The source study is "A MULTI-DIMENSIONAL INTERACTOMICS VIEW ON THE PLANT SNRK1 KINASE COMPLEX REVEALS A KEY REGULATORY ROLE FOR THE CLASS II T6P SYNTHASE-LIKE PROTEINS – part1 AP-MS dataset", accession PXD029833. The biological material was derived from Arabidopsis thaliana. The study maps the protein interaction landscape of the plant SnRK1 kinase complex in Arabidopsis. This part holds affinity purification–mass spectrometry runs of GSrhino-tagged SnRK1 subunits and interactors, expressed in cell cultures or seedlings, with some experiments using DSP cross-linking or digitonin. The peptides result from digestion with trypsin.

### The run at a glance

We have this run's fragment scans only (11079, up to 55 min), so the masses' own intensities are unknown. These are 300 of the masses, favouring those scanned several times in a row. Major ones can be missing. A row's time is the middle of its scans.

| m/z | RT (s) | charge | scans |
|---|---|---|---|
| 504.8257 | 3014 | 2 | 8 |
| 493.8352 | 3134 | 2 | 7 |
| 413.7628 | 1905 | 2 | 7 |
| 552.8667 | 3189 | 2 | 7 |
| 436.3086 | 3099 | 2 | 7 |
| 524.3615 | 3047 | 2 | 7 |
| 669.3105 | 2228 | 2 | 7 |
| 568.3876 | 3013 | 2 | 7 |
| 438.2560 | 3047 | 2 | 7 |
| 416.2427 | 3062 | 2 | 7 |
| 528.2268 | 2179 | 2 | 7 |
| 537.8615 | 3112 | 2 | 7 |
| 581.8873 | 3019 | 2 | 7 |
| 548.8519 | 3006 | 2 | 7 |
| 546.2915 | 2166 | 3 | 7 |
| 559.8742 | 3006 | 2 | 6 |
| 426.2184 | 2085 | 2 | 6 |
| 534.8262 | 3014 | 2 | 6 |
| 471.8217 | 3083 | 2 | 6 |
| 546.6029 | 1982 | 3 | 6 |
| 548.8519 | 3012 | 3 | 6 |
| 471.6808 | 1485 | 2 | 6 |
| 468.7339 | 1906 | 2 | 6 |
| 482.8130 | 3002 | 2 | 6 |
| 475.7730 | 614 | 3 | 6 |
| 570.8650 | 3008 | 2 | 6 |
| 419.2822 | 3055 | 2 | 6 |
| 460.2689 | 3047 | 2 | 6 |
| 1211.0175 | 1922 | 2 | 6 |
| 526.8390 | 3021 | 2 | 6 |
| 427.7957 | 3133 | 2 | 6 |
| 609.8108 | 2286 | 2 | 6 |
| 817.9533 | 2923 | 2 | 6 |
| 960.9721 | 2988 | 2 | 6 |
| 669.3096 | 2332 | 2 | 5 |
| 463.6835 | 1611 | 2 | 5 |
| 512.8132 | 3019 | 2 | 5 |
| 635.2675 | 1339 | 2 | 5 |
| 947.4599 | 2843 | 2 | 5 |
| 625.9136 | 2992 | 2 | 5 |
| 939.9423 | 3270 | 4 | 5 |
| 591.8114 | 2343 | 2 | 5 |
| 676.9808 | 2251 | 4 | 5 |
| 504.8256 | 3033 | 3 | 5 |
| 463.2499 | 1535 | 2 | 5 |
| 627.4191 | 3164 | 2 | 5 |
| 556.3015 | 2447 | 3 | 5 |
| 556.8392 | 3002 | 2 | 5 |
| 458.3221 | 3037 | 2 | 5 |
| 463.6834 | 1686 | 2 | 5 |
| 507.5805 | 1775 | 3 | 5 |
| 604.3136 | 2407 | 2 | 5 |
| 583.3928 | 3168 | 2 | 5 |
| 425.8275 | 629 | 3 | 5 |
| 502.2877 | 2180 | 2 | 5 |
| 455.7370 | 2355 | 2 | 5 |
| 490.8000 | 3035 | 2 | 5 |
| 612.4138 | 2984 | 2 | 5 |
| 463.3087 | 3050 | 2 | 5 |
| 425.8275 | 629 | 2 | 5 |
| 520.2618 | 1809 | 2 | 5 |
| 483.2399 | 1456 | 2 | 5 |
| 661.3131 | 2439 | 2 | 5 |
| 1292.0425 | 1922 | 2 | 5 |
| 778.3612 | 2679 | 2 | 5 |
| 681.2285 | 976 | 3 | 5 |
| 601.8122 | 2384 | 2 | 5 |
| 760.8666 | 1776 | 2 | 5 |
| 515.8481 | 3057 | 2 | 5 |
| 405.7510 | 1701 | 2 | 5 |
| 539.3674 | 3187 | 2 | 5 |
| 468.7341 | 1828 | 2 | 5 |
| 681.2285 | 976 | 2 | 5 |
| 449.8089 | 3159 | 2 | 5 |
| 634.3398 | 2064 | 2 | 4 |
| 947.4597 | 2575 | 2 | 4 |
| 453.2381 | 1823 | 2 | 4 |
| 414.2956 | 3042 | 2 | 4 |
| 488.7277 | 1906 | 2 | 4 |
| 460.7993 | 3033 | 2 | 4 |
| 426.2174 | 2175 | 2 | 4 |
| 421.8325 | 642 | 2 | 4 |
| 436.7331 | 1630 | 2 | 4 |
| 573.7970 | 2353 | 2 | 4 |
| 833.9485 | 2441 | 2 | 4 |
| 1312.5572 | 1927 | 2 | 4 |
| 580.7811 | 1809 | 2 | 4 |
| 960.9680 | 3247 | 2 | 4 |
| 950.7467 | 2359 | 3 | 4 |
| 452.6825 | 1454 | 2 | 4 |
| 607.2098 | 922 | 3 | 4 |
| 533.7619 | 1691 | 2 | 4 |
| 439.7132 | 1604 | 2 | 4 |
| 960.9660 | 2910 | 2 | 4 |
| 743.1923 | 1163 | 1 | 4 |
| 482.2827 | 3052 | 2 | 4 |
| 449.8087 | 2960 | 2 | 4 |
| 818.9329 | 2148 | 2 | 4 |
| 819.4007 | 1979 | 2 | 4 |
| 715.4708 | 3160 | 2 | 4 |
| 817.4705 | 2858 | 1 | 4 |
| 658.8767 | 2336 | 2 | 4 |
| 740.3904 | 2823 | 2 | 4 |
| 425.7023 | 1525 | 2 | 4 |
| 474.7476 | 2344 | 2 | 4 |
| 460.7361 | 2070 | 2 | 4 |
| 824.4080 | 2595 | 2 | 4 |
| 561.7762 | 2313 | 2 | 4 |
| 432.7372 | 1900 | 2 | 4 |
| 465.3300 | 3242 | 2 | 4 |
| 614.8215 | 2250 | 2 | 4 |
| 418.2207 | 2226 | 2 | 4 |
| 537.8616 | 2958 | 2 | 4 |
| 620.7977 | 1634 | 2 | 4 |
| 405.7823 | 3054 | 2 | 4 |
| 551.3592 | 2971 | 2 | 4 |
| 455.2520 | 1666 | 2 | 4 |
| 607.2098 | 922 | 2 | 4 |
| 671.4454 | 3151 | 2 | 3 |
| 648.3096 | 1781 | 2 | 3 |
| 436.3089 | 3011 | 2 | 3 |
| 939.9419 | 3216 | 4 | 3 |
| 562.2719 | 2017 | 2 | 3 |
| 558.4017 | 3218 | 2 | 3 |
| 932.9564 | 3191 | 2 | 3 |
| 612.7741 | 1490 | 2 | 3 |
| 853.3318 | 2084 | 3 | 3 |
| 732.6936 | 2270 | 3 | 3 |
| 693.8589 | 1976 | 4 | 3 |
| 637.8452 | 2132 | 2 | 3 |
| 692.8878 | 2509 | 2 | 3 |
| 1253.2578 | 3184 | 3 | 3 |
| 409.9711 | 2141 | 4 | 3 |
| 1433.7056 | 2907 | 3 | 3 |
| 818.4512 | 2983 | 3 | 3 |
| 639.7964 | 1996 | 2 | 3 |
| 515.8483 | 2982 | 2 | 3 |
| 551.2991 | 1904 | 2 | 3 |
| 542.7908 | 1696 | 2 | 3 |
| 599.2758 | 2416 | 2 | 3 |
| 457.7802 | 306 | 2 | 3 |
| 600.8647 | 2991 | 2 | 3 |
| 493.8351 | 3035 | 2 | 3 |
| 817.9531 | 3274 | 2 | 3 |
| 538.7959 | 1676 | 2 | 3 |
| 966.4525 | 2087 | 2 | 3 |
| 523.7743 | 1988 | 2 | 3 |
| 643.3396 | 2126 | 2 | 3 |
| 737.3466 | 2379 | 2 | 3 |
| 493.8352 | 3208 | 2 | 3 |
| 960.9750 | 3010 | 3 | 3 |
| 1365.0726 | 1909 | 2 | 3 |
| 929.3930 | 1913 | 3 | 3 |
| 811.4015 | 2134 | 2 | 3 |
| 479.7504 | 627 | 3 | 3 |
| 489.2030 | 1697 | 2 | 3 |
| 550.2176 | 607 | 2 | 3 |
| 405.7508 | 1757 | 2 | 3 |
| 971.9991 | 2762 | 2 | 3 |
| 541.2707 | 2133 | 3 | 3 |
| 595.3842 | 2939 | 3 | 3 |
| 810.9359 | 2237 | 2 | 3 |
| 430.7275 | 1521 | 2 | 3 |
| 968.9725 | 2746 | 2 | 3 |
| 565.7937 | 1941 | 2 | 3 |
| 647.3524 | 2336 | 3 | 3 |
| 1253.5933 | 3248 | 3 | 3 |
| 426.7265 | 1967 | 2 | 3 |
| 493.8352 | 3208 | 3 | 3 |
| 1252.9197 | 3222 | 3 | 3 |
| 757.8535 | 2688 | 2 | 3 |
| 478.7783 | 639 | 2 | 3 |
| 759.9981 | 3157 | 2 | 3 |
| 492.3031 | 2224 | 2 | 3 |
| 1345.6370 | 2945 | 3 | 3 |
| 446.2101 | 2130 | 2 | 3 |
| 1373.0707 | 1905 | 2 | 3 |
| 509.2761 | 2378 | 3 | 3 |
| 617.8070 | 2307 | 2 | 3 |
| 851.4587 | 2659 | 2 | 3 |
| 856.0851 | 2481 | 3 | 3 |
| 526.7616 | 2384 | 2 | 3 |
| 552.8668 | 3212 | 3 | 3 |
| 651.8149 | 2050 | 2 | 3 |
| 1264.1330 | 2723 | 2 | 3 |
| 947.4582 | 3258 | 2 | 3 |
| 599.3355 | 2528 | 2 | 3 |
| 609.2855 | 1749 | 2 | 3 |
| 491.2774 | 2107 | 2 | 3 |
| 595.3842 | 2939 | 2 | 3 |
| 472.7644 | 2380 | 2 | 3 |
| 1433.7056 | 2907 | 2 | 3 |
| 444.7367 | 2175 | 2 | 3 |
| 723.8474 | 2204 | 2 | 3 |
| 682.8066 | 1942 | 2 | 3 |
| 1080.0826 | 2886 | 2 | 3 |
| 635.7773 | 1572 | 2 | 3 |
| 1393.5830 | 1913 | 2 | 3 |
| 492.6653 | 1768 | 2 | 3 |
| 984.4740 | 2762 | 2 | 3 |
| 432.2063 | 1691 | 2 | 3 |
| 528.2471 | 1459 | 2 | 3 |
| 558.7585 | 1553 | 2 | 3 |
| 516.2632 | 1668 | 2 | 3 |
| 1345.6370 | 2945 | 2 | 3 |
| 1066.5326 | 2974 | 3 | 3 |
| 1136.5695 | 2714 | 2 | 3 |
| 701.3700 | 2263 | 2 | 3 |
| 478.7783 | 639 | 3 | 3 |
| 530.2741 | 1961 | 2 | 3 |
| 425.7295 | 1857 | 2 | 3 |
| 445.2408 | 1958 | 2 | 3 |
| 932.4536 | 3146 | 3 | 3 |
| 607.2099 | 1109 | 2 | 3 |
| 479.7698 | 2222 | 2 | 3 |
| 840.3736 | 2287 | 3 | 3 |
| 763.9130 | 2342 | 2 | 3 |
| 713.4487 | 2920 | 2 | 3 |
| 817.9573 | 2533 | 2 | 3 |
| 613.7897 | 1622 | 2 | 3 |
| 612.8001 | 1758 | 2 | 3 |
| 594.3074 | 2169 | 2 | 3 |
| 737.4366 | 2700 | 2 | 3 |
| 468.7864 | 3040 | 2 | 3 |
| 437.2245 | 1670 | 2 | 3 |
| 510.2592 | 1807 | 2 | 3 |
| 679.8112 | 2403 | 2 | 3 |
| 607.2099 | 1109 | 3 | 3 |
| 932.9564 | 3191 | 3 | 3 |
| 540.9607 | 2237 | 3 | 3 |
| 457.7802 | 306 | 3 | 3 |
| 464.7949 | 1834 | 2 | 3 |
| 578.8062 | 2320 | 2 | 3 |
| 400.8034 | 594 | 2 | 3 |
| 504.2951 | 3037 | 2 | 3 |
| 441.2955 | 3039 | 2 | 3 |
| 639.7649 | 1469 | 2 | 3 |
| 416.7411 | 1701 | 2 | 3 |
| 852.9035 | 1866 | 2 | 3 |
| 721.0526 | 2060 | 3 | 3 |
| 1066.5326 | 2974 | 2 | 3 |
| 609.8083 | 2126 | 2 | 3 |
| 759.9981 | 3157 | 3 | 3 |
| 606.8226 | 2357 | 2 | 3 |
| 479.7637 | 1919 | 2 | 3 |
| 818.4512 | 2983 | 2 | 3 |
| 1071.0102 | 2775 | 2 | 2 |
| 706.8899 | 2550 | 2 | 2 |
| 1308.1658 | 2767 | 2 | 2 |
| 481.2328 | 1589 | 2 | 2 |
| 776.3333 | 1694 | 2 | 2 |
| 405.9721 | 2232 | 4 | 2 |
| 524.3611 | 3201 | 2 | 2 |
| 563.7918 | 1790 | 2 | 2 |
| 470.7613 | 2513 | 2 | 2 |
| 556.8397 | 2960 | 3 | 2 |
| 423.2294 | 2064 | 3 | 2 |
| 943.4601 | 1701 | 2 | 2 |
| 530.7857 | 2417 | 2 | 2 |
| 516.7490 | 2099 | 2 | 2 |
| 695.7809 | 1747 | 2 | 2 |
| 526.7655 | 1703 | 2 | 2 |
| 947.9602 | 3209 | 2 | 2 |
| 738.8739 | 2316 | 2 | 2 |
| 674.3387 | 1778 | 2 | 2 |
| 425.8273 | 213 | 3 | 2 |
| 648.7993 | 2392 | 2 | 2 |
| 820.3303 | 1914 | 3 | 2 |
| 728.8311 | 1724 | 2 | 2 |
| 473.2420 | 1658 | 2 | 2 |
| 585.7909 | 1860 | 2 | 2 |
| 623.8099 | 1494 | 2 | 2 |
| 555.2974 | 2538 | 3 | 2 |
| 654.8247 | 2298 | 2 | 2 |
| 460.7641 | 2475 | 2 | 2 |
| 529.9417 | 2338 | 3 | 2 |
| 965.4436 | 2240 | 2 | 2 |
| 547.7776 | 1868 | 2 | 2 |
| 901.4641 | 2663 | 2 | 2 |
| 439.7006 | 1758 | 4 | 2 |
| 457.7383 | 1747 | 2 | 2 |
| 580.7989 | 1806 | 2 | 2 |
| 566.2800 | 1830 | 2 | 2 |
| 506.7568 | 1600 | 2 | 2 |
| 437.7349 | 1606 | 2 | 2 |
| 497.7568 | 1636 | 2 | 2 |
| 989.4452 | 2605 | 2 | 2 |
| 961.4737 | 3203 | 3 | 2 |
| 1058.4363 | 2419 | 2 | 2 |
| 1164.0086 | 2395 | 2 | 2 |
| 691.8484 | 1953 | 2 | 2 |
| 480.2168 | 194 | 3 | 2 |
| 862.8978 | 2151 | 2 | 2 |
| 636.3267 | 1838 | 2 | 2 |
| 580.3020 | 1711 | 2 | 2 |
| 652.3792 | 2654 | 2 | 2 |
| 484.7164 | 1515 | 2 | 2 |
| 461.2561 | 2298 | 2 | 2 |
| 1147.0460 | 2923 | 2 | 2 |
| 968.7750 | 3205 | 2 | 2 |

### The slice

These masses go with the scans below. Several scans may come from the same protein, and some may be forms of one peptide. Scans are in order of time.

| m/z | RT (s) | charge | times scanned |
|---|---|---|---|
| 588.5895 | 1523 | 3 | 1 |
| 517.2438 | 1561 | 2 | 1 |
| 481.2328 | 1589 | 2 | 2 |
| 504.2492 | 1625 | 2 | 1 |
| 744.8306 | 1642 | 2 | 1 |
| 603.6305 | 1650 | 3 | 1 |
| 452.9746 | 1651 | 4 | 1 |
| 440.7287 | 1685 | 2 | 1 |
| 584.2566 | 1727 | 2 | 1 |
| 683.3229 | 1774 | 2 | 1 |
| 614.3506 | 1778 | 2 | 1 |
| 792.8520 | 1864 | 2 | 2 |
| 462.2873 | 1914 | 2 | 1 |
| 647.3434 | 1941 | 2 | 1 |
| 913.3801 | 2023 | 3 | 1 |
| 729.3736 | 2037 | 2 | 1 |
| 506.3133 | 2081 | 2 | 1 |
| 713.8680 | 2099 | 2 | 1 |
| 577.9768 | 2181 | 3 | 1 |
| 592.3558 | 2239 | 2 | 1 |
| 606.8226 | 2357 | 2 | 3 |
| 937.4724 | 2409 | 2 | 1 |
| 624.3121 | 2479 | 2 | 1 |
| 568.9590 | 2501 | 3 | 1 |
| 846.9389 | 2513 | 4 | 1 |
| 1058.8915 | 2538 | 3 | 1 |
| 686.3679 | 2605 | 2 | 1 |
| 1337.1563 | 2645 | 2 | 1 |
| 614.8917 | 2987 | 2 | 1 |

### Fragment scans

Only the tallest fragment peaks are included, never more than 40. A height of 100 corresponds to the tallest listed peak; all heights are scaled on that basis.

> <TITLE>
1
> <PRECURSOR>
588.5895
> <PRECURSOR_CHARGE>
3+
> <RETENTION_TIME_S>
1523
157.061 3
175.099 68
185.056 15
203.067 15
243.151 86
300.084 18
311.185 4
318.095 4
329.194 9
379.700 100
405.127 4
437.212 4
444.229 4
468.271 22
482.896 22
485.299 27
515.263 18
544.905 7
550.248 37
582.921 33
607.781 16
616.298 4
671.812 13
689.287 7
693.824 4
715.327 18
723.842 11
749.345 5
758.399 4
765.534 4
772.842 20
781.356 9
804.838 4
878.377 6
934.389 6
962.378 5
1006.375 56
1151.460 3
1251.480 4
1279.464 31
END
Candidate: DSDSQSDRDSGEPGRR
Certainty: very high, 99%
From: Chorismate synthase (CBE1, Q56YR0)
Annotated peaks: 185.056 is b_2-H2O, 203.067 is b_2, 243.151 is y_4(2+), 300.084 is b_3-H2O, 311.185 is int(PGR), 318.095 is b_3, 379.700 is y_7(2+), 405.127 is b_4, 437.212 is y_8(2+), 468.271 is y_4-NH3, 482.896 is y_13(3+), 485.299 is y_4, 515.263 is y_9(2+), 550.248 is y_15(3+), 582.921 is parent-NH3(3+), 607.781 is y_11-NH3(2+), 616.298 is y_11(2+), 671.812 is y_12-NH3(2+), 715.327 is y_13-NH3(2+), 723.842 is y_13(2+), 758.399 is y_7, 772.842 is y_14-NH3(2+), 781.356 is y_14(2+), 1006.375 is b_9, 1251.480 is a_12, 1279.464 is b_12

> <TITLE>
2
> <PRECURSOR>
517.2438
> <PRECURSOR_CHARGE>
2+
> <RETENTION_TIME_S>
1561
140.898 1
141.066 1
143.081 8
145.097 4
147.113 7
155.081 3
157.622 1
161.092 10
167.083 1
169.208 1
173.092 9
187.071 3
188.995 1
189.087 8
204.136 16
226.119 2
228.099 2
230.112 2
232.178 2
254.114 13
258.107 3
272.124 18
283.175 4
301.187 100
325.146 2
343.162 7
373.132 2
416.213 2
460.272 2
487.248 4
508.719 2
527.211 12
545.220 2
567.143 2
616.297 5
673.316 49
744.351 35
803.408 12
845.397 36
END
Candidate: STTAGEADPGK
Certainty: very high, 99%
From: Chorismate synthase (CBE1, Q56YR0)
Annotated peaks: 145.097 is int(TA-CO), 147.113 is y_1, 155.081 is int(PG), 161.092 is a_2, 173.092 is int(TA), 187.071 is int(GE), 189.087 is b_2, 204.136 is y_2, 230.112 is int(TAG), 258.107 is int(AGE), 272.124 is b_3-H2O, 283.175 is y_3-H2O, 301.187 is y_3, 343.162 is b_4-H2O, 416.213 is y_4, 487.248 is y_5, 616.297 is y_6, 673.316 is y_7, 744.351 is y_8, 845.397 is y_9

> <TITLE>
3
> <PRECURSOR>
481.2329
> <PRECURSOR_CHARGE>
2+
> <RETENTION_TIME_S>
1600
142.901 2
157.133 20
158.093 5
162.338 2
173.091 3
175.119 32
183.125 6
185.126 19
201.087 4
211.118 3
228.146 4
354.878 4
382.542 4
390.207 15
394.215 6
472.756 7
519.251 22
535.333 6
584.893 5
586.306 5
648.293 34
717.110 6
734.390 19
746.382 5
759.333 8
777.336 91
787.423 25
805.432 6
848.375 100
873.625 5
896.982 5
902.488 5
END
Candidate: IAEEESQR
Certainty: very high, 99%
From: Proteasome subunit beta type-4 (PBG1, Q7DLR9)
Annotated peaks: 157.133 is a_2, 158.093 is y_1-NH3, 173.091 is int(AE-CO), 175.119 is y_1, 185.126 is b_2, 201.087 is int(AE), 390.207 is y_3, 519.251 is y_4, 648.293 is y_5, 759.333 is y_6-H2O, 777.336 is y_6, 848.375 is y_7

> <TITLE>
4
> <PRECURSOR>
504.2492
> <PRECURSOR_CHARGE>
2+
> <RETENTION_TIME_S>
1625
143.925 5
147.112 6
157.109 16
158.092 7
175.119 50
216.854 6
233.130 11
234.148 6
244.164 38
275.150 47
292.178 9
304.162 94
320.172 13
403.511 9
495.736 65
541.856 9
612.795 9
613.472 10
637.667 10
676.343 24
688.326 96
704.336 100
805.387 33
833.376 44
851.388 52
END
Candidate: RYPTGEER
Certainty: very high, 98%
From: NADH dehydrogenase [ubiquinone] iron-sulfur protein 8-A, mitochondrial (At1g79010, Q42599) (or a close relative)
Annotated peaks: 157.109 is y_1-H2O, 158.092 is y_1-NH3, 175.119 is y_1, 292.178 is a_2, 304.162 is y_2, 320.172 is b_2, 495.736 is parent-NH3(2+), 676.343 is a_6, 688.326 is y_6, 704.336 is b_6, 805.387 is a_7, 833.376 is b_7, 851.388 is y_7

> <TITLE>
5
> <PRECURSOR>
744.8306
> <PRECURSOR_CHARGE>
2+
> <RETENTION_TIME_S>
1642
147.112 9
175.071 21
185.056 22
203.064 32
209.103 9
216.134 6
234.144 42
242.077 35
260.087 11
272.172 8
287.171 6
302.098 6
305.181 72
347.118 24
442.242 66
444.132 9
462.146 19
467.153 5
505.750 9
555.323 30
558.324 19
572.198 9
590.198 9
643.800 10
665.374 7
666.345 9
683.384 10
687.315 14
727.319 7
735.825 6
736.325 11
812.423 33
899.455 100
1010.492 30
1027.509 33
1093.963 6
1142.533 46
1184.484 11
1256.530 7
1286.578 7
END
Candidate: DSGSDQSEQLHASK
Certainty: very high, 99%
From: Conserved oligomeric Golgi complex subunit 4 (COG4, Q8L838)
Annotated peaks: 147.112 is y_1, 175.071 is a_2, 185.056 is b_2-H2O, 203.064 is b_2, 209.103 is int(HA), 216.134 is y_2-H2O, 234.144 is y_2, 242.077 is b_3-H2O, 260.087 is b_3, 287.171 is y_3-H2O, 305.181 is y_3, 347.118 is b_4, 442.242 is y_4, 444.132 is b_5-H2O, 462.146 is b_5, 505.750 is y_9-NH3(2+), 555.323 is y_5, 572.198 is b_6-H2O, 590.198 is b_6, 643.800 is y_12(2+), 665.374 is y_6-H2O, 683.384 is y_6, 687.315 is y_13(2+), 735.825 is parent-H2O(2+), 736.325 is parent-NH3(2+), 812.423 is y_7, 899.455 is y_8, 1010.492 is y_9-NH3, 1027.509 is y_9, 1142.533 is y_10, 1184.484 is b_11, 1286.578 is y_12

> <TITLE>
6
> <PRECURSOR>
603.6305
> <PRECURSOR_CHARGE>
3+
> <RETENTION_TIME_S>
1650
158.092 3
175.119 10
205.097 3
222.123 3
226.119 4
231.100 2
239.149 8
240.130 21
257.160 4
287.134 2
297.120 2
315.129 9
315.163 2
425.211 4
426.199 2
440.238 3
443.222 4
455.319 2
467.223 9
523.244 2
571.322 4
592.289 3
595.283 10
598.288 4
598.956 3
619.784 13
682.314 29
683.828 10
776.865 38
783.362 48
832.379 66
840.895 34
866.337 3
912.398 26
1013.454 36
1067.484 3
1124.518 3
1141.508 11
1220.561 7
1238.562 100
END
Candidate: KQGEKPQTETSQYER
Certainty: very high, 99%
From: Chorismate synthase (CBE1, Q56YR0)
Annotated peaks: 158.092 is y_1-NH3, 175.119 is y_1, 226.119 is int(PQ), 239.149 is b_2-H2O, 240.130 is b_2-NH3, 257.160 is b_2, 287.134 is y_2-NH3, 297.120 is int(QGE-H2O), 315.129 is int(QGE), 315.163 is int(GEK), 425.211 is b_4-H2O, 426.199 is b_4-NH3, 440.238 is b_8-H2O(2+), 443.222 is b_4, 467.223 is y_3, 571.322 is b_5, 595.283 is y_4, 619.784 is y_10(2+), 682.314 is y_5, 683.828 is y_11(2+), 776.865 is y_13(2+), 783.362 is y_6, 832.379 is y_14-NH3(2+), 840.895 is y_14(2+), 912.398 is y_7, 1013.454 is y_8, 1141.508 is y_9, 1220.561 is y_10-H2O, 1238.562 is y_10

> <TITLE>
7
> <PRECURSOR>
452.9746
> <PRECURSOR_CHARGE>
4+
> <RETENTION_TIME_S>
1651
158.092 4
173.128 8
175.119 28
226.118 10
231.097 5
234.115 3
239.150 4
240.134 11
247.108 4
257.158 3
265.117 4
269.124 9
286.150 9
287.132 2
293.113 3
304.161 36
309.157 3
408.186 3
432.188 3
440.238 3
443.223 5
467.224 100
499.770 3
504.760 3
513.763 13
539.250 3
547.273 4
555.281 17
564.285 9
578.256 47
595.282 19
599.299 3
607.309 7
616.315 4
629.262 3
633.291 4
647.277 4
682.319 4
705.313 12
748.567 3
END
Same neutral mass as scan 6, at another charge and at about the same time. The peaks in common include scan 6's b_2, b_4, y_1, y_3, y_4 and y_5.
Candidate: KQGEKPQTETSQYER
Certainty: very high, 99%
From: Chorismate synthase (CBE1, Q56YR0)
Annotated peaks: 158.092 is y_1-NH3, 175.119 is y_1, 226.118 is int(PQ), 231.097 is int(TE), 234.115 is y_3(2+), 239.150 is b_2-H2O, 240.134 is b_2-NH3, 257.158 is b_2, 265.117 is int(YE-CO), 286.150 is y_2-H2O, 287.132 is y_2-NH3, 293.113 is int(YE), 304.161 is y_2, 440.238 is b_8-H2O(2+), 443.223 is b_4, 467.224 is y_3, 504.760 is b_9-H2O(2+), 513.763 is b_9(2+), 555.281 is b_10-H2O(2+), 564.285 is b_10(2+), 578.256 is y_4-NH3, 595.282 is y_4, 682.319 is y_5

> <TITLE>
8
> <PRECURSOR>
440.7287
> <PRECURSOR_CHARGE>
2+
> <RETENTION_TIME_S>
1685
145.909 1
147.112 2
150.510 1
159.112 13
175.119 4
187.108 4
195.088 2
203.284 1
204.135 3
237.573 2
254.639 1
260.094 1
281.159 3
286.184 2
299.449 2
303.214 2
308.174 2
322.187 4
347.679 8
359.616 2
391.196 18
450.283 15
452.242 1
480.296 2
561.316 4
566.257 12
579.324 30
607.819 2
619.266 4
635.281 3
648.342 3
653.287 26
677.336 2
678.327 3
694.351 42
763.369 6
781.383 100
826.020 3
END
Candidate: VSDEFRK
Certainty: very high, 99%
From: DEAD-box ATP-dependent RNA helicase 26 (RH26, Q9FNM7) (or a close relative)
Annotated peaks: 147.112 is y_1, 159.112 is a_2, 187.108 is b_2, 281.159 is y_4-H2O(2+), 286.184 is y_2-NH3, 303.214 is y_2, 347.679 is y_5(2+), 391.196 is y_6(2+), 450.283 is y_3, 561.316 is y_4-H2O, 579.324 is y_4, 694.351 is y_5, 763.369 is y_6-H2O, 781.383 is y_6

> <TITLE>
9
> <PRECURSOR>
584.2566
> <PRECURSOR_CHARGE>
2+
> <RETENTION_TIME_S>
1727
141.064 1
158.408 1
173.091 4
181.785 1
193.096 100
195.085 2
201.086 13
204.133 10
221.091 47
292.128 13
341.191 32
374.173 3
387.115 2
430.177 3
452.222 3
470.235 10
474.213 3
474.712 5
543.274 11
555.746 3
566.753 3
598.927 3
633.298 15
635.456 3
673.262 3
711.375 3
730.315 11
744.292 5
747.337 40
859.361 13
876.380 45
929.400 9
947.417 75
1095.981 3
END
Candidate: GYAENYEHGK
Certainty: very high, 99%
From: Protein FLX-like 1 (FLXL1, Q93V84)
Annotated peaks: 173.091 is int(AE-CO), 193.096 is a_2, 201.086 is int(AE), 204.133 is y_2, 221.091 is b_2, 292.128 is b_3, 341.191 is y_3, 374.173 is y_6(2+), 430.177 is y_7-NH3(2+), 452.222 is y_4-H2O, 470.235 is y_4, 474.213 is y_8(2+), 555.746 is y_9(2+), 633.298 is y_5, 730.315 is y_6-NH3, 747.337 is y_6, 859.361 is y_7-NH3, 876.380 is y_7, 929.400 is y_8-H2O, 947.417 is y_8

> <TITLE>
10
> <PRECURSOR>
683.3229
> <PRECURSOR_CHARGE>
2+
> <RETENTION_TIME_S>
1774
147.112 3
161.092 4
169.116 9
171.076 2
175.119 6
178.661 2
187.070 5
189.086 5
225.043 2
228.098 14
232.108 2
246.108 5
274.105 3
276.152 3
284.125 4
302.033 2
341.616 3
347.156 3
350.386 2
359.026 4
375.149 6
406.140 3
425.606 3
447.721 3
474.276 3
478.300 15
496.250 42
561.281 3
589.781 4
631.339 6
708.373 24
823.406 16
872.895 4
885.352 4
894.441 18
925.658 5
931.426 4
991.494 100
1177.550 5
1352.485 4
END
Candidate: TSGEPADSFGNKR
Certainty: very high, 99%
From: DEAD-box ATP-dependent RNA helicase 26 (RH26, Q9FNM7)
Annotated peaks: 161.092 is a_2, 171.076 is b_2-H2O, 175.119 is y_1, 187.070 is int(GE), 189.086 is b_2, 228.098 is b_3-H2O, 246.108 is b_3, 274.105 is int(SGE), 284.125 is int(GEP), 347.156 is a_4, 375.149 is b_4, 447.721 is y_8(2+), 474.276 is y_4, 496.250 is y_9(2+), 708.373 is y_6, 823.406 is y_7, 894.441 is y_8, 991.494 is y_9, 1177.550 is y_11

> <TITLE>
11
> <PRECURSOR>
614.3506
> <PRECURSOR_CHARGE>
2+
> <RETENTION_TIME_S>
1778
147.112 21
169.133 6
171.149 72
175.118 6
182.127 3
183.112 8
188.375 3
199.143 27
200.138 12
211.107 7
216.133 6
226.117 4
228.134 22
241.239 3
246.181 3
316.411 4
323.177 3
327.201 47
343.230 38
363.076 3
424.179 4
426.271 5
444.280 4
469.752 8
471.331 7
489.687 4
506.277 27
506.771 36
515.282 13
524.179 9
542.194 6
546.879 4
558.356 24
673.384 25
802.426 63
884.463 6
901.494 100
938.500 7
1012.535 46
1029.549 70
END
Candidate: VVQVEDSKPVK
Certainty: very high, 99%
From: SURP and G-patch domain-containing protein 1-like protein (At3g52120, Q94C11)
Annotated peaks: 147.112 is y_1, 171.149 is a_2, 199.143 is b_2, 200.138 is int(VQ-CO), 216.133 is int(SK), 228.134 is int(VQ), 246.181 is y_2, 327.201 is b_3, 343.230 is y_3, 426.271 is b_4, 471.331 is y_4, 506.277 is y_9-H2O(2+), 506.771 is y_9-NH3(2+), 515.282 is y_9(2+), 558.356 is y_5, 673.384 is y_6, 802.426 is y_7, 884.463 is y_8-NH3, 901.494 is y_8, 1012.535 is y_9-NH3, 1029.549 is y_9

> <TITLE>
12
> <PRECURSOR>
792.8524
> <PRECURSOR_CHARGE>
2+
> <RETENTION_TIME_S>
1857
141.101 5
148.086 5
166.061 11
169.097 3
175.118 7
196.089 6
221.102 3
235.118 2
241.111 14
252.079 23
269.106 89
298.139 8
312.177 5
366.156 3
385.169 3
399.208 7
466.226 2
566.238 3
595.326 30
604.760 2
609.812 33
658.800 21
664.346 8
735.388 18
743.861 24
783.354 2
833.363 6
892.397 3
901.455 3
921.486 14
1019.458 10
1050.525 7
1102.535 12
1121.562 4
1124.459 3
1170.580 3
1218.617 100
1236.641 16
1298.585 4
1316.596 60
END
Candidate: unknown

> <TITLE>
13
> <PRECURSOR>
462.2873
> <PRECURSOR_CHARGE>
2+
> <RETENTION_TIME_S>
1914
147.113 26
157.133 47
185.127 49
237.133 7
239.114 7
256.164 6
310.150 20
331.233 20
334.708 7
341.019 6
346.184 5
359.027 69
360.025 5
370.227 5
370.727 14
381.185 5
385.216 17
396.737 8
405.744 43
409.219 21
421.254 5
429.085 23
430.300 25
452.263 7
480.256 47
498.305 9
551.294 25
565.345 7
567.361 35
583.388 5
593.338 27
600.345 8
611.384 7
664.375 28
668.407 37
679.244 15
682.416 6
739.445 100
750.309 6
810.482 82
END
Candidate: LAATHVALK
Certainty: very high, 99%
From: Protein FLX-like 1 (FLXL1, Q93V84)
Annotated peaks: 147.113 is y_1, 157.133 is a_2, 185.127 is b_2, 237.133 is int(HV), 239.114 is int(TH), 256.164 is b_3, 310.150 is int(ATH), 331.233 is y_3, 334.708 is y_6(2+), 370.227 is y_7(2+), 381.185 is int(AATH), 396.737 is y_8-H2O(2+), 405.744 is y_8(2+), 409.219 is int(ATHV), 421.254 is int(HVAL), 430.300 is y_4, 565.345 is a_6, 567.361 is y_5, 593.338 is b_6, 664.375 is b_7, 668.407 is y_6, 739.445 is y_7, 810.482 is y_8

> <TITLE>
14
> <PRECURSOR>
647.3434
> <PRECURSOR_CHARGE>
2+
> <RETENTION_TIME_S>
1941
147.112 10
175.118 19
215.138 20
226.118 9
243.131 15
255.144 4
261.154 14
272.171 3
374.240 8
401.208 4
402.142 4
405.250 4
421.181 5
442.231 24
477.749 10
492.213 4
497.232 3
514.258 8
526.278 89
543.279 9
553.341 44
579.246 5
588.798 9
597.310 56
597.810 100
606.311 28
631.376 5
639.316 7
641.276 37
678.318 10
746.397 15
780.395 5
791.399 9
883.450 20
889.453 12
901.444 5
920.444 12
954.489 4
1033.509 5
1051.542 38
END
Candidate: LEPAHDASVLNK
Certainty: very high, 99%
From: Uncharacterized protein At3g06530 (At3g06530, Q9C8Z4)
Annotated peaks: 147.112 is y_1, 215.138 is a_2, 243.131 is b_2, 261.154 is y_2, 374.240 is y_3, 421.181 is int(PAHD), 442.231 is y_8(2+), 477.749 is y_9(2+), 492.213 is int(PAHDA), 526.278 is y_10(2+), 579.246 is int(PAHDAS), 631.376 is y_6, 746.397 is y_7, 883.450 is y_8, 920.444 is b_9, 954.489 is y_9, 1033.509 is b_10, 1051.542 is y_10

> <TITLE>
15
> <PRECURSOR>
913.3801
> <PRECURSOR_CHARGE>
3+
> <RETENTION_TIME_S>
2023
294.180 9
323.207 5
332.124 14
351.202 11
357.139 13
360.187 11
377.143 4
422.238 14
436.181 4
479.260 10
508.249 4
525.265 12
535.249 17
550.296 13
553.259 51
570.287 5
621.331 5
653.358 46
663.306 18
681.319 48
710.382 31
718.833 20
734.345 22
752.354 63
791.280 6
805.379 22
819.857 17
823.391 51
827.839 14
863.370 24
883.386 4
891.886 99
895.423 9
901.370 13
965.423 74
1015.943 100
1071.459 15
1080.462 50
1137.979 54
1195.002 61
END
Candidate: DSFNDETFGSSDSTSEDRAEEERK
Certainty: high, 90%
From: Chorismate synthase (CBE1, Q56YR0)
Annotated peaks: 332.124 is b_3-H2O, 377.143 is int(FND), 508.249 is y_8-NH3(2+), 718.833 is y_12(2+), 791.280 is b_7-H2O, 819.857 is y_14(2+), 863.370 is y_15(2+), 883.386 is y_16-NH3(2+), 891.886 is y_16(2+), 965.423 is y_17(2+), 1015.943 is y_18(2+), 1071.459 is y_19-H2O(2+), 1080.462 is y_19(2+), 1137.979 is y_20(2+), 1195.002 is y_21(2+)

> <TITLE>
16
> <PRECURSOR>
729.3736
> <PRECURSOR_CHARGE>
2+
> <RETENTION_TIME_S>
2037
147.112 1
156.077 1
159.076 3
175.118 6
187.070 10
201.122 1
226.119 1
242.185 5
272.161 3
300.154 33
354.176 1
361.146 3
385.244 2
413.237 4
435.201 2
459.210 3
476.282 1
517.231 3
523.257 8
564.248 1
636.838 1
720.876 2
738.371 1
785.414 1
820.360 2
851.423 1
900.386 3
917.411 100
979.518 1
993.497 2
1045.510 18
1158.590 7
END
Candidate: GELLKPQQEMER
Certainty: very high, 99%
From: hypothetical protein (AT9943_LOCUS2421, A0A7G2DTN6)
Annotated peaks: 159.076 is a_2, 175.118 is y_1, 187.070 is b_2, 226.119 is int(PQ), 242.185 is int(LK), 272.161 is a_3, 300.154 is b_3, 354.176 is int(PQQ), 385.244 is a_4, 413.237 is b_4, 435.201 is y_3, 459.210 is y_7(2+), 523.257 is y_8(2+), 564.248 is y_4, 820.360 is y_6, 900.386 is y_7-NH3, 917.411 is y_7, 1045.510 is y_8, 1158.590 is y_9

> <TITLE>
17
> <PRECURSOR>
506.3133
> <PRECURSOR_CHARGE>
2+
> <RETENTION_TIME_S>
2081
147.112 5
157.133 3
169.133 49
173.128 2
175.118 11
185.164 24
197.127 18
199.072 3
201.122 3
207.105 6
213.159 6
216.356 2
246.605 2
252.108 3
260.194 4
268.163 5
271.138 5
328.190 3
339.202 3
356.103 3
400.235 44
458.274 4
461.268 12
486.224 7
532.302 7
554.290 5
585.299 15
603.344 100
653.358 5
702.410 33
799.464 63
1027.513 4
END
Candidate: IVPVAASQVK
Certainty: very high, 99%
From: DExH-box ATP-dependent RNA helicase DExH18, mitochondrial (At5g39840, F4KFV7)
Annotated peaks: 147.112 is y_1, 169.133 is int(VP-CO), 185.164 is a_2, 197.127 is int(VP), 213.159 is b_2, 268.163 is int(PVA), 339.202 is int(PVAA), 400.235 is y_8(2+), 461.268 is y_4, 532.302 is y_5, 554.290 is int(PVAASQ), 603.344 is y_6, 702.410 is y_7, 799.464 is y_8

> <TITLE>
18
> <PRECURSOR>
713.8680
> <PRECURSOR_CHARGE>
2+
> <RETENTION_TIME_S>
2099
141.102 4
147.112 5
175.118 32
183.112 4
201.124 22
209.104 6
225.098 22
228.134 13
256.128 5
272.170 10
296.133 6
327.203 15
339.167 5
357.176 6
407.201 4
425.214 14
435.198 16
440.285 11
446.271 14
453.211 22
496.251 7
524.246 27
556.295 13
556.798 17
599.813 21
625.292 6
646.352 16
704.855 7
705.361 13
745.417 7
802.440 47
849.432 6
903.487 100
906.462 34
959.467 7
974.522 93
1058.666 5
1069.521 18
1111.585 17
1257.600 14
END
Candidate: DISHATGVAEGTIR
Certainty: very high, 99%
From: Transcription initiation factor IIB-1 (TFIIB1, P48512)
Annotated peaks: 175.118 is y_1, 201.124 is a_2, 209.104 is int(HA), 225.098 is int(SH), 228.134 is int(GVA), 296.133 is int(SHA), 425.214 is a_4, 435.198 is b_4-H2O, 446.271 is y_4, 453.211 is b_4, 496.251 is a_5, 524.246 is b_5, 556.295 is y_11(2+), 556.798 is y_11(2+) M+1, 599.813 is y_12(2+), 625.292 is b_6, 646.352 is y_6, 704.855 is parent-H2O(2+), 705.361 is parent-NH3(2+), 745.417 is y_7, 802.440 is y_8, 903.487 is y_9, 974.522 is y_10, 1111.585 is y_11
Likely co-fragmented peptide: APSTYGGGLSVSSSR, 2+, precursor 713.35. Ions: 256.128 is b_3, 357.176 is b_4, 906.462 is y_10, 1069.521 is y_11, 1257.600 is y_13

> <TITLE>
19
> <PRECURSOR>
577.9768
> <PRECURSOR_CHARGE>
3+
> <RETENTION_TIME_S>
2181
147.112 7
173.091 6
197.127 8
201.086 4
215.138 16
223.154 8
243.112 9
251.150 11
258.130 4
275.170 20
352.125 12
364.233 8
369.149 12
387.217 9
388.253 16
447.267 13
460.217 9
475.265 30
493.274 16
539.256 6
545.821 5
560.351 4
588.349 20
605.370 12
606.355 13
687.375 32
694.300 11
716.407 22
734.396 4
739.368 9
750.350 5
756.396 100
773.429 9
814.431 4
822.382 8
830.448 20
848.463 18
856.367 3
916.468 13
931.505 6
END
Candidate: unknown

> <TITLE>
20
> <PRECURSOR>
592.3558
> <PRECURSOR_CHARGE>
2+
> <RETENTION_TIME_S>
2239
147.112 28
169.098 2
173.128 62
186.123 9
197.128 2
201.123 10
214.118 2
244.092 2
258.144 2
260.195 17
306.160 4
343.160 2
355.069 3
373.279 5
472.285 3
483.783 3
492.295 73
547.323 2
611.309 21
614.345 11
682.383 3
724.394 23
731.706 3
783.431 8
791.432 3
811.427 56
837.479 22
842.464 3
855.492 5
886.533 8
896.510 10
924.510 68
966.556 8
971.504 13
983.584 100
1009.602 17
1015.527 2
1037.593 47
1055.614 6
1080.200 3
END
Candidate: SLPVREEILK
Certainty: very high, 99%
From: Probable alpha,alpha-trehalose-phosphate synthase [UDP-forming] 7 (TPS7, Q9LMI0)
Annotated peaks: 147.112 is y_1, 173.128 is a_2, 197.128 is int(PV), 201.123 is b_2, 260.195 is y_2, 373.279 is y_3, 483.783 is y_8-NH3(2+), 492.295 is y_8(2+), 611.309 is int(PVREE), 682.383 is b_6, 724.394 is int(PVREEI), 783.431 is a_7, 811.427 is b_7, 886.533 is y_7, 896.510 is a_8, 924.510 is b_8, 966.556 is y_8-NH3, 983.584 is y_8, 1009.602 is a_9, 1037.593 is b_9

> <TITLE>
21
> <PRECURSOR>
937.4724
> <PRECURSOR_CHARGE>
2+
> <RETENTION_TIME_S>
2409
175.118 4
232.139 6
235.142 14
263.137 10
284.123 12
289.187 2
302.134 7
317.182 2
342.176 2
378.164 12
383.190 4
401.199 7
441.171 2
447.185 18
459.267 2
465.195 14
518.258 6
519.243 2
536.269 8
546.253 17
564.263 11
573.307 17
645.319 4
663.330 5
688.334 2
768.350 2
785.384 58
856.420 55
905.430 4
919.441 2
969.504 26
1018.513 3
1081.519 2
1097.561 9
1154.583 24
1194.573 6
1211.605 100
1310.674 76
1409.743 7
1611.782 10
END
Candidate: YVDSVVGGQIAPDNNIGR
Certainty: very high, 99%
From: Eukaryotic translation initiation factor 3 subunit F (TIF3F1, O04202)
Annotated peaks: 175.118 is y_1, 232.139 is y_2, 235.142 is a_2, 263.137 is b_2, 284.123 is int(APD), 302.134 is int(VDS), 342.176 is int(NNI), 378.164 is b_3, 401.199 is int(VDSV), 441.171 is int(PDNN), 447.185 is b_4-H2O, 459.267 is y_4, 465.195 is b_4, 536.269 is a_5, 546.253 is b_5-H2O, 564.263 is b_5, 573.307 is y_5, 645.319 is b_6-H2O, 663.330 is b_6, 688.334 is y_6, 785.384 is y_7, 856.420 is y_8, 905.430 is b_9, 969.504 is y_9, 1018.513 is b_10, 1097.561 is y_10, 1154.583 is y_11, 1194.573 is y_12-NH3, 1211.605 is y_12, 1310.674 is y_13, 1409.743 is y_14

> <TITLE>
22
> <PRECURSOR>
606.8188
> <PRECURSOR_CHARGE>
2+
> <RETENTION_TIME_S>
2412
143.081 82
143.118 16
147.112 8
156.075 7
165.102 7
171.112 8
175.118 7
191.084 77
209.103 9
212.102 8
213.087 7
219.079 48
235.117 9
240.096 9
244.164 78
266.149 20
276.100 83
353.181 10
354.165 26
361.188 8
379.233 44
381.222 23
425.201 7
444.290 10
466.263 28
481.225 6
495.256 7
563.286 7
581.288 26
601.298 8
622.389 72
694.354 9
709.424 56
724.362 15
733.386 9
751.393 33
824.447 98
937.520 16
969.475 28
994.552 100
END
Candidate: SMGLDSPPAIPK
Certainty: very high, 99%
From: DEAD-box ATP-dependent RNA helicase 26 (RH26, Q9FNM7)
Annotated peaks: 143.118 is int(GL-CO), 147.112 is y_1, 171.112 is int(GL), 191.084 is a_2, 219.079 is b_2, 244.164 is y_2, 266.149 is int(PPA), 276.100 is b_3, 353.181 is int(SPPA), 379.233 is int(PPAI), 622.389 is y_6, 709.424 is y_7, 824.447 is y_8, 969.475 is b_10, 994.552 is y_10

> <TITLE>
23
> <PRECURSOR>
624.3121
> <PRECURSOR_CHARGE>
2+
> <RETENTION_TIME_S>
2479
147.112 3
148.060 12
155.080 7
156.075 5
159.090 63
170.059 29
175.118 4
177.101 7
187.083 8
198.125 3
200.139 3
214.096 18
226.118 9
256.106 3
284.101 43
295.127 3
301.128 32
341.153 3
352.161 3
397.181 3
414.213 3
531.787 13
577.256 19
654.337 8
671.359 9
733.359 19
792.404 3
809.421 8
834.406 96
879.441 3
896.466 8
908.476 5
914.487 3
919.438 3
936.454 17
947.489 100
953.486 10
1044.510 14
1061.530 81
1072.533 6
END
Candidate: WNITRPQGFE
Certainty: very high, 99%
From: Protein transport protein SEC24 B (SEC24B, Q9M291) (or a close relative)
Annotated peaks: 148.060 is y_1, 159.090 is immonium W, 226.118 is int(PQ), 284.101 is b_2-NH3, 295.127 is y_2, 301.128 is b_2, 397.181 is b_3-NH3, 414.213 is b_3, 577.256 is y_5, 654.337 is b_5-NH3, 671.359 is b_5, 733.359 is y_6, 834.406 is y_7, 879.441 is b_7-NH3, 896.466 is b_7, 936.454 is b_8-NH3, 947.489 is y_8, 953.486 is b_8, 1044.510 is y_9-NH3, 1061.530 is y_9

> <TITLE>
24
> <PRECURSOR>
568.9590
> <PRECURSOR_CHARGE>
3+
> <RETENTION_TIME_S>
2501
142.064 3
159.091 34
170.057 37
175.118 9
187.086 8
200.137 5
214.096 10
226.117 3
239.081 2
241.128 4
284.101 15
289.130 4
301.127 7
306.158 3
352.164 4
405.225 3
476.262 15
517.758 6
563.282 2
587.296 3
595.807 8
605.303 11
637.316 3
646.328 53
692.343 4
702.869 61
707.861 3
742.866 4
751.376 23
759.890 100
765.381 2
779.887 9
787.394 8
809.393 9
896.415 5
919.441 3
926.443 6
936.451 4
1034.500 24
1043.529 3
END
Against scan 23, this peptide measures about 457.25 Da heavier. Recurring here: scan 23's b_2. Shifted by that mass: scan 23's y_1 to 605.303 (y_5 here), y_5 to 1034.500 (y_9 here).
Candidate: WNITRPQGFEAVMR
Certainty: very high, 99%
From: Protein transport protein SEC24 B (SEC24B, Q9M291) (or a close relative)
Annotated peaks: 159.091 is immonium W, 175.118 is y_1, 226.117 is int(PQ), 284.101 is b_2-NH3, 289.130 is y_2-NH3, 301.127 is b_2, 306.158 is y_2, 405.225 is y_3, 476.262 is y_4, 517.758 is y_9(2+), 563.282 is parent-NH3(3+), 587.296 is y_5-H2O, 595.807 is y_10(2+), 605.303 is y_5, 646.328 is y_11(2+), 702.869 is y_12(2+), 751.376 is b_6-NH3, 759.890 is y_13(2+), 809.393 is y_7, 919.441 is y_8-H2O, 1034.500 is y_9

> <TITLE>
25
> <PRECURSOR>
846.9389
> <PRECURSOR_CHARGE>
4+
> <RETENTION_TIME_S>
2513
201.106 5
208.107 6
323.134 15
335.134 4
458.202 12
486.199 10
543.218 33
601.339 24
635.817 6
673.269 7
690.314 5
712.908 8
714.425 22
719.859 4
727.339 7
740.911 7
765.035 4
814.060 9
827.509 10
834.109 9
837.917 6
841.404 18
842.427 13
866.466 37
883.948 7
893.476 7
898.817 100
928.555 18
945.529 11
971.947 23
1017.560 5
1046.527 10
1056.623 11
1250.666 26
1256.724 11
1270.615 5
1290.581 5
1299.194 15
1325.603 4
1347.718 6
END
Candidate: QPNYGMPPPGSQVNR(me)GEHPASLQTLLGIQQR
Certainty: very low, 25%
Competing matches: QPNYGMPPPGSQVNRGE(me)HPASLQTLLGIQQR - very low, 5%
From: Chorismate synthase (CBE1, Q56YR0), if the peptide is right
Annotated peaks (best match): 208.107 is b_2-H2O, 323.134 is b_3-NH3, 335.134 is int(NYG), 486.199 is b_4-NH3, 543.218 is b_5-NH3, 601.339 is y_5, 673.269 is b_6-H2O, 712.908 is y_13(2+), 714.425 is y_6, 827.509 is y_7, 834.109 is y_23(3+), 842.427 is parent-H2O(4+), 866.466 is y_24(3+), 898.817 is y_25(3+), 928.555 is y_8, 971.947 is b_18-H2O(2+), 1056.623 is y_9, 1250.666 is y_23(2+), 1256.724 is y_11, 1270.615 is b_24-H2O(2+), 1299.194 is y_24(2+), 1347.718 is y_25(2+)

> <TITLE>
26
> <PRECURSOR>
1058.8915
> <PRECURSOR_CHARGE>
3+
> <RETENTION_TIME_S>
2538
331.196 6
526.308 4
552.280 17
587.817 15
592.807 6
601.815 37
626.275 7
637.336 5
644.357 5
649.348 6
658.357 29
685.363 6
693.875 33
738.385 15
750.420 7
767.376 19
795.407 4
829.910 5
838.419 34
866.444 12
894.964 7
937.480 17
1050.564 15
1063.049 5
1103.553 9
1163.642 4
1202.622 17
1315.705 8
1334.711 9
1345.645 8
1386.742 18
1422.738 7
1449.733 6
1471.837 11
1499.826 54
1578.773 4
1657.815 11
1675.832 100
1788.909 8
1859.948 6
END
Candidate: NQIR(me)PDGPPGGVLALPEDGNLLAVGGHANPSK
Certainty: moderate, 80%
From: Chorismate synthase (CBE1, Q56YR0), if the peptide is right
Annotated peaks: 331.196 is y_3, 526.308 is b_4, 552.280 is b_11(2+), 592.807 is b_12-H2O(2+), 601.815 is b_12(2+), 626.275 is int(PEDGNL), 649.348 is b_13-H2O(2+), 658.357 is b_13(2+), 685.363 is b_14-NH3(2+), 693.875 is b_14(2+), 738.385 is b_6, 750.420 is b_15(2+), 767.376 is y_8, 795.407 is b_7, 829.910 is y_17-NH3(2+), 838.419 is y_17(2+), 866.444 is y_9, 894.964 is y_18(2+), 937.480 is y_10, 1050.564 is y_11, 1063.049 is b_21(2+), 1103.553 is b_11, 1163.642 is y_12, 1202.622 is b_12, 1315.705 is b_13, 1334.711 is y_14, 1386.742 is b_14, 1422.738 is b_29(2+), 1449.733 is y_15, 1471.837 is a_15, 1499.826 is b_15, 1578.773 is y_16, 1657.815 is y_17-H2O, 1675.832 is y_17, 1788.909 is y_18, 1859.948 is y_19

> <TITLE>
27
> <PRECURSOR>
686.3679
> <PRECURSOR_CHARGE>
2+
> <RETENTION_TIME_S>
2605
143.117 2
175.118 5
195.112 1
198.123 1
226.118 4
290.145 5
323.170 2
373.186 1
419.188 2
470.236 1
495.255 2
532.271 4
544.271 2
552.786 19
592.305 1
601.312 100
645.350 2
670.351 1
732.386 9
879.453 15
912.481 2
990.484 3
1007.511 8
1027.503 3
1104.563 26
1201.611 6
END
Candidate: GLPPQFSILEDR
Certainty: very high, 99%
From: Protein FLX-like 1 (FLXL1, Q93V84)
Annotated peaks: 143.117 is a_2, 175.118 is y_1, 195.112 is int(PP), 198.123 is int(PQ-CO), 226.118 is int(PQ), 290.145 is y_2, 323.170 is int(PPQ), 373.186 is int(PQF), 419.188 is y_3, 470.236 is int(PPQF), 495.255 is y_8-H2O(2+), 532.271 is y_4, 544.271 is y_9-NH3(2+), 552.786 is y_9(2+), 592.305 is y_10-H2O(2+), 601.312 is y_10(2+), 645.350 is y_5, 670.351 is int(PPQFSI), 732.386 is y_6, 879.453 is y_7, 990.484 is y_8-NH3, 1007.511 is y_8, 1104.563 is y_9, 1201.611 is y_10

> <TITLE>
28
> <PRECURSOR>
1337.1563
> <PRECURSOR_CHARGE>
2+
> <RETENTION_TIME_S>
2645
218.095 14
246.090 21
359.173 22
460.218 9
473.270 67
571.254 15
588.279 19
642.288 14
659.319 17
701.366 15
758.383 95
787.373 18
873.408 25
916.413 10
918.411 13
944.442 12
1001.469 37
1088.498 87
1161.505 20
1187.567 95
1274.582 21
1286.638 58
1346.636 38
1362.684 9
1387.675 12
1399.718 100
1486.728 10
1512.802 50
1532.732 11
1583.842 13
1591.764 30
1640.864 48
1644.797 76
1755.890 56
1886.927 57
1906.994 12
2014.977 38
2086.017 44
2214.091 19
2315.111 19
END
Candidate: NMITGAAQMDGAILVVSGADGPMPQTK
Certainty: very high, 99%
From: Elongation factor Tu, chloroplastic (TUFA, P17745)
Annotated peaks: 218.095 is a_2, 246.090 is b_2, 359.173 is b_3, 460.218 is b_4, 473.270 is y_4, 571.254 is b_6-NH3, 588.279 is b_6, 642.288 is b_7-NH3, 659.319 is b_7, 701.366 is y_6, 758.383 is y_7, 787.373 is b_8, 873.408 is y_8, 918.411 is b_9, 944.442 is y_9, 1001.469 is y_10, 1088.498 is y_11, 1161.505 is b_12, 1187.567 is y_12, 1274.582 is b_13, 1286.638 is y_13, 1387.675 is b_14, 1399.718 is y_14, 1486.728 is b_15, 1512.802 is y_15, 1583.842 is y_16, 1640.864 is y_17, 1755.890 is y_18, 1886.927 is y_19, 2014.977 is y_20, 2086.017 is y_21, 2214.091 is y_23, 2315.111 is y_24

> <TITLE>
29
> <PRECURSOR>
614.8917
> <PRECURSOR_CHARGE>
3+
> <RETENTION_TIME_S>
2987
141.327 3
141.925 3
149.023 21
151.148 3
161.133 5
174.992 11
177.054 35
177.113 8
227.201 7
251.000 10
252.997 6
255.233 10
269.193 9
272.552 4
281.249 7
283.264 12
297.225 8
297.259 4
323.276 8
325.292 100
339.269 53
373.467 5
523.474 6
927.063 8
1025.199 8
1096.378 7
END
Candidate: unknown

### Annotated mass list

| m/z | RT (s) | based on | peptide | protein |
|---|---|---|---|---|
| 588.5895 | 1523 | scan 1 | DSDSQSDRDSGEPGRR | CBE1 |
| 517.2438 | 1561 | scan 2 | STTAGEADPGK | CBE1 |
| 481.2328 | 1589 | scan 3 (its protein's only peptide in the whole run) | IAEEESQR | PBG1 (rests on one peptide) |
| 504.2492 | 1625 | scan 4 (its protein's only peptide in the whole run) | RYPTGEER | At1g79010 (or a close relative) (rests on one peptide) |
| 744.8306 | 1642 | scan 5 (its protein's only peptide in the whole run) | DSGSDQSEQLHASK | COG4 (rests on one peptide) |
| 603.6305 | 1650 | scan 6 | KQGEKPQTETSQYER | CBE1 |
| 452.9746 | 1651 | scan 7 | KQGEKPQTETSQYER | CBE1 |
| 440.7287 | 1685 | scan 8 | VSDEFRK | RH26 (or a close relative) |
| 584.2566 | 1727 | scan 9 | GYAENYEHGK | FLXL1 |
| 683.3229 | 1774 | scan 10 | TSGEPADSFGNKR | RH26 |
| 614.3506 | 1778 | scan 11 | VVQVEDSKPVK | At3g52120 |
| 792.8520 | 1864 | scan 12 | unknown | - |
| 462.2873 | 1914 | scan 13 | LAATHVALK | FLXL1 |
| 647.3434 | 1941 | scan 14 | LEPAHDASVLNK | At3g06530 |
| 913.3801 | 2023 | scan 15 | DSFNDETFGSSDSTSEDRAEEERK | CBE1 |
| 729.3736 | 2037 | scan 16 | GELLKPQQEMER | hypothetical protein (A0A7G2DTN6) |
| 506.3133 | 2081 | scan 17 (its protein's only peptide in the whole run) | IVPVAASQVK | At5g39840 (rests on one peptide) |
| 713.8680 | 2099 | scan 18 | DISHATGVAEGTIR | TFIIB1 |
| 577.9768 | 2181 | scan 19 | unknown | - |
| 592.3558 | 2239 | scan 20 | SLPVREEILK | TPS7 |
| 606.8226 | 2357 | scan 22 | SMGLDSPPAIPK | RH26 |
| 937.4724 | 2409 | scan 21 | YVDSVVGGQIAPDNNIGR | TIF3F1 |
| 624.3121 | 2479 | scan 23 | WNITRPQGFE | SEC24B (or a close relative) |
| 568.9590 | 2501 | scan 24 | WNITRPQGFEAVMR | SEC24B (or a close relative) |
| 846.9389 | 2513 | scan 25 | QPNYGMPPPGSQVNR(me)GEHPASLQTLLGIQQR (only a guess) | CBE1, if the peptide is right |
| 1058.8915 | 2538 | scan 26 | NQIR(me)PDGPPGGVLALPEDGNLLAVGGHANPSK (uncertain) | CBE1, if the peptide is right |
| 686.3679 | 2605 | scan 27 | GLPPQFSILEDR | FLXL1 |
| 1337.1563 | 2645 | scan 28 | NMITGAAQMDGAILVVSGADGPMPQTK | TUFA |
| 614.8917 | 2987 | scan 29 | unknown | - |

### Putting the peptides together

- Scans 1, 2, 6, 7 and 15: 4 peptides of Chorismate synthase (CBE1, Q56YR0). These scans cover residues 118-133, 204-227, 317-331 and 653-663 of its 991 residues. Scans 25 and 26 may belong here too.
- Scans 8, 10 and 22: 3 peptides of DEAD-box ATP-dependent RNA helicase 26 (RH26, Q9FNM7). These scans cover residues 165-177, 682-688 and 822-833 of its 850 residues. 1 of the peptides could also come from a close relative.
- Scans 9, 13 and 27: 3 peptides of Protein FLX-like 1 (FLXL1, Q93V84). These scans cover residues 62-73, 91-99 and 216-225 of its 331 residues.
- Scans 23 and 24: 2 peptides of Protein transport protein SEC24 B (SEC24B, Q9M291). These scans cover residues 743-756 of its 1096 residues. Each could also come from a close relative.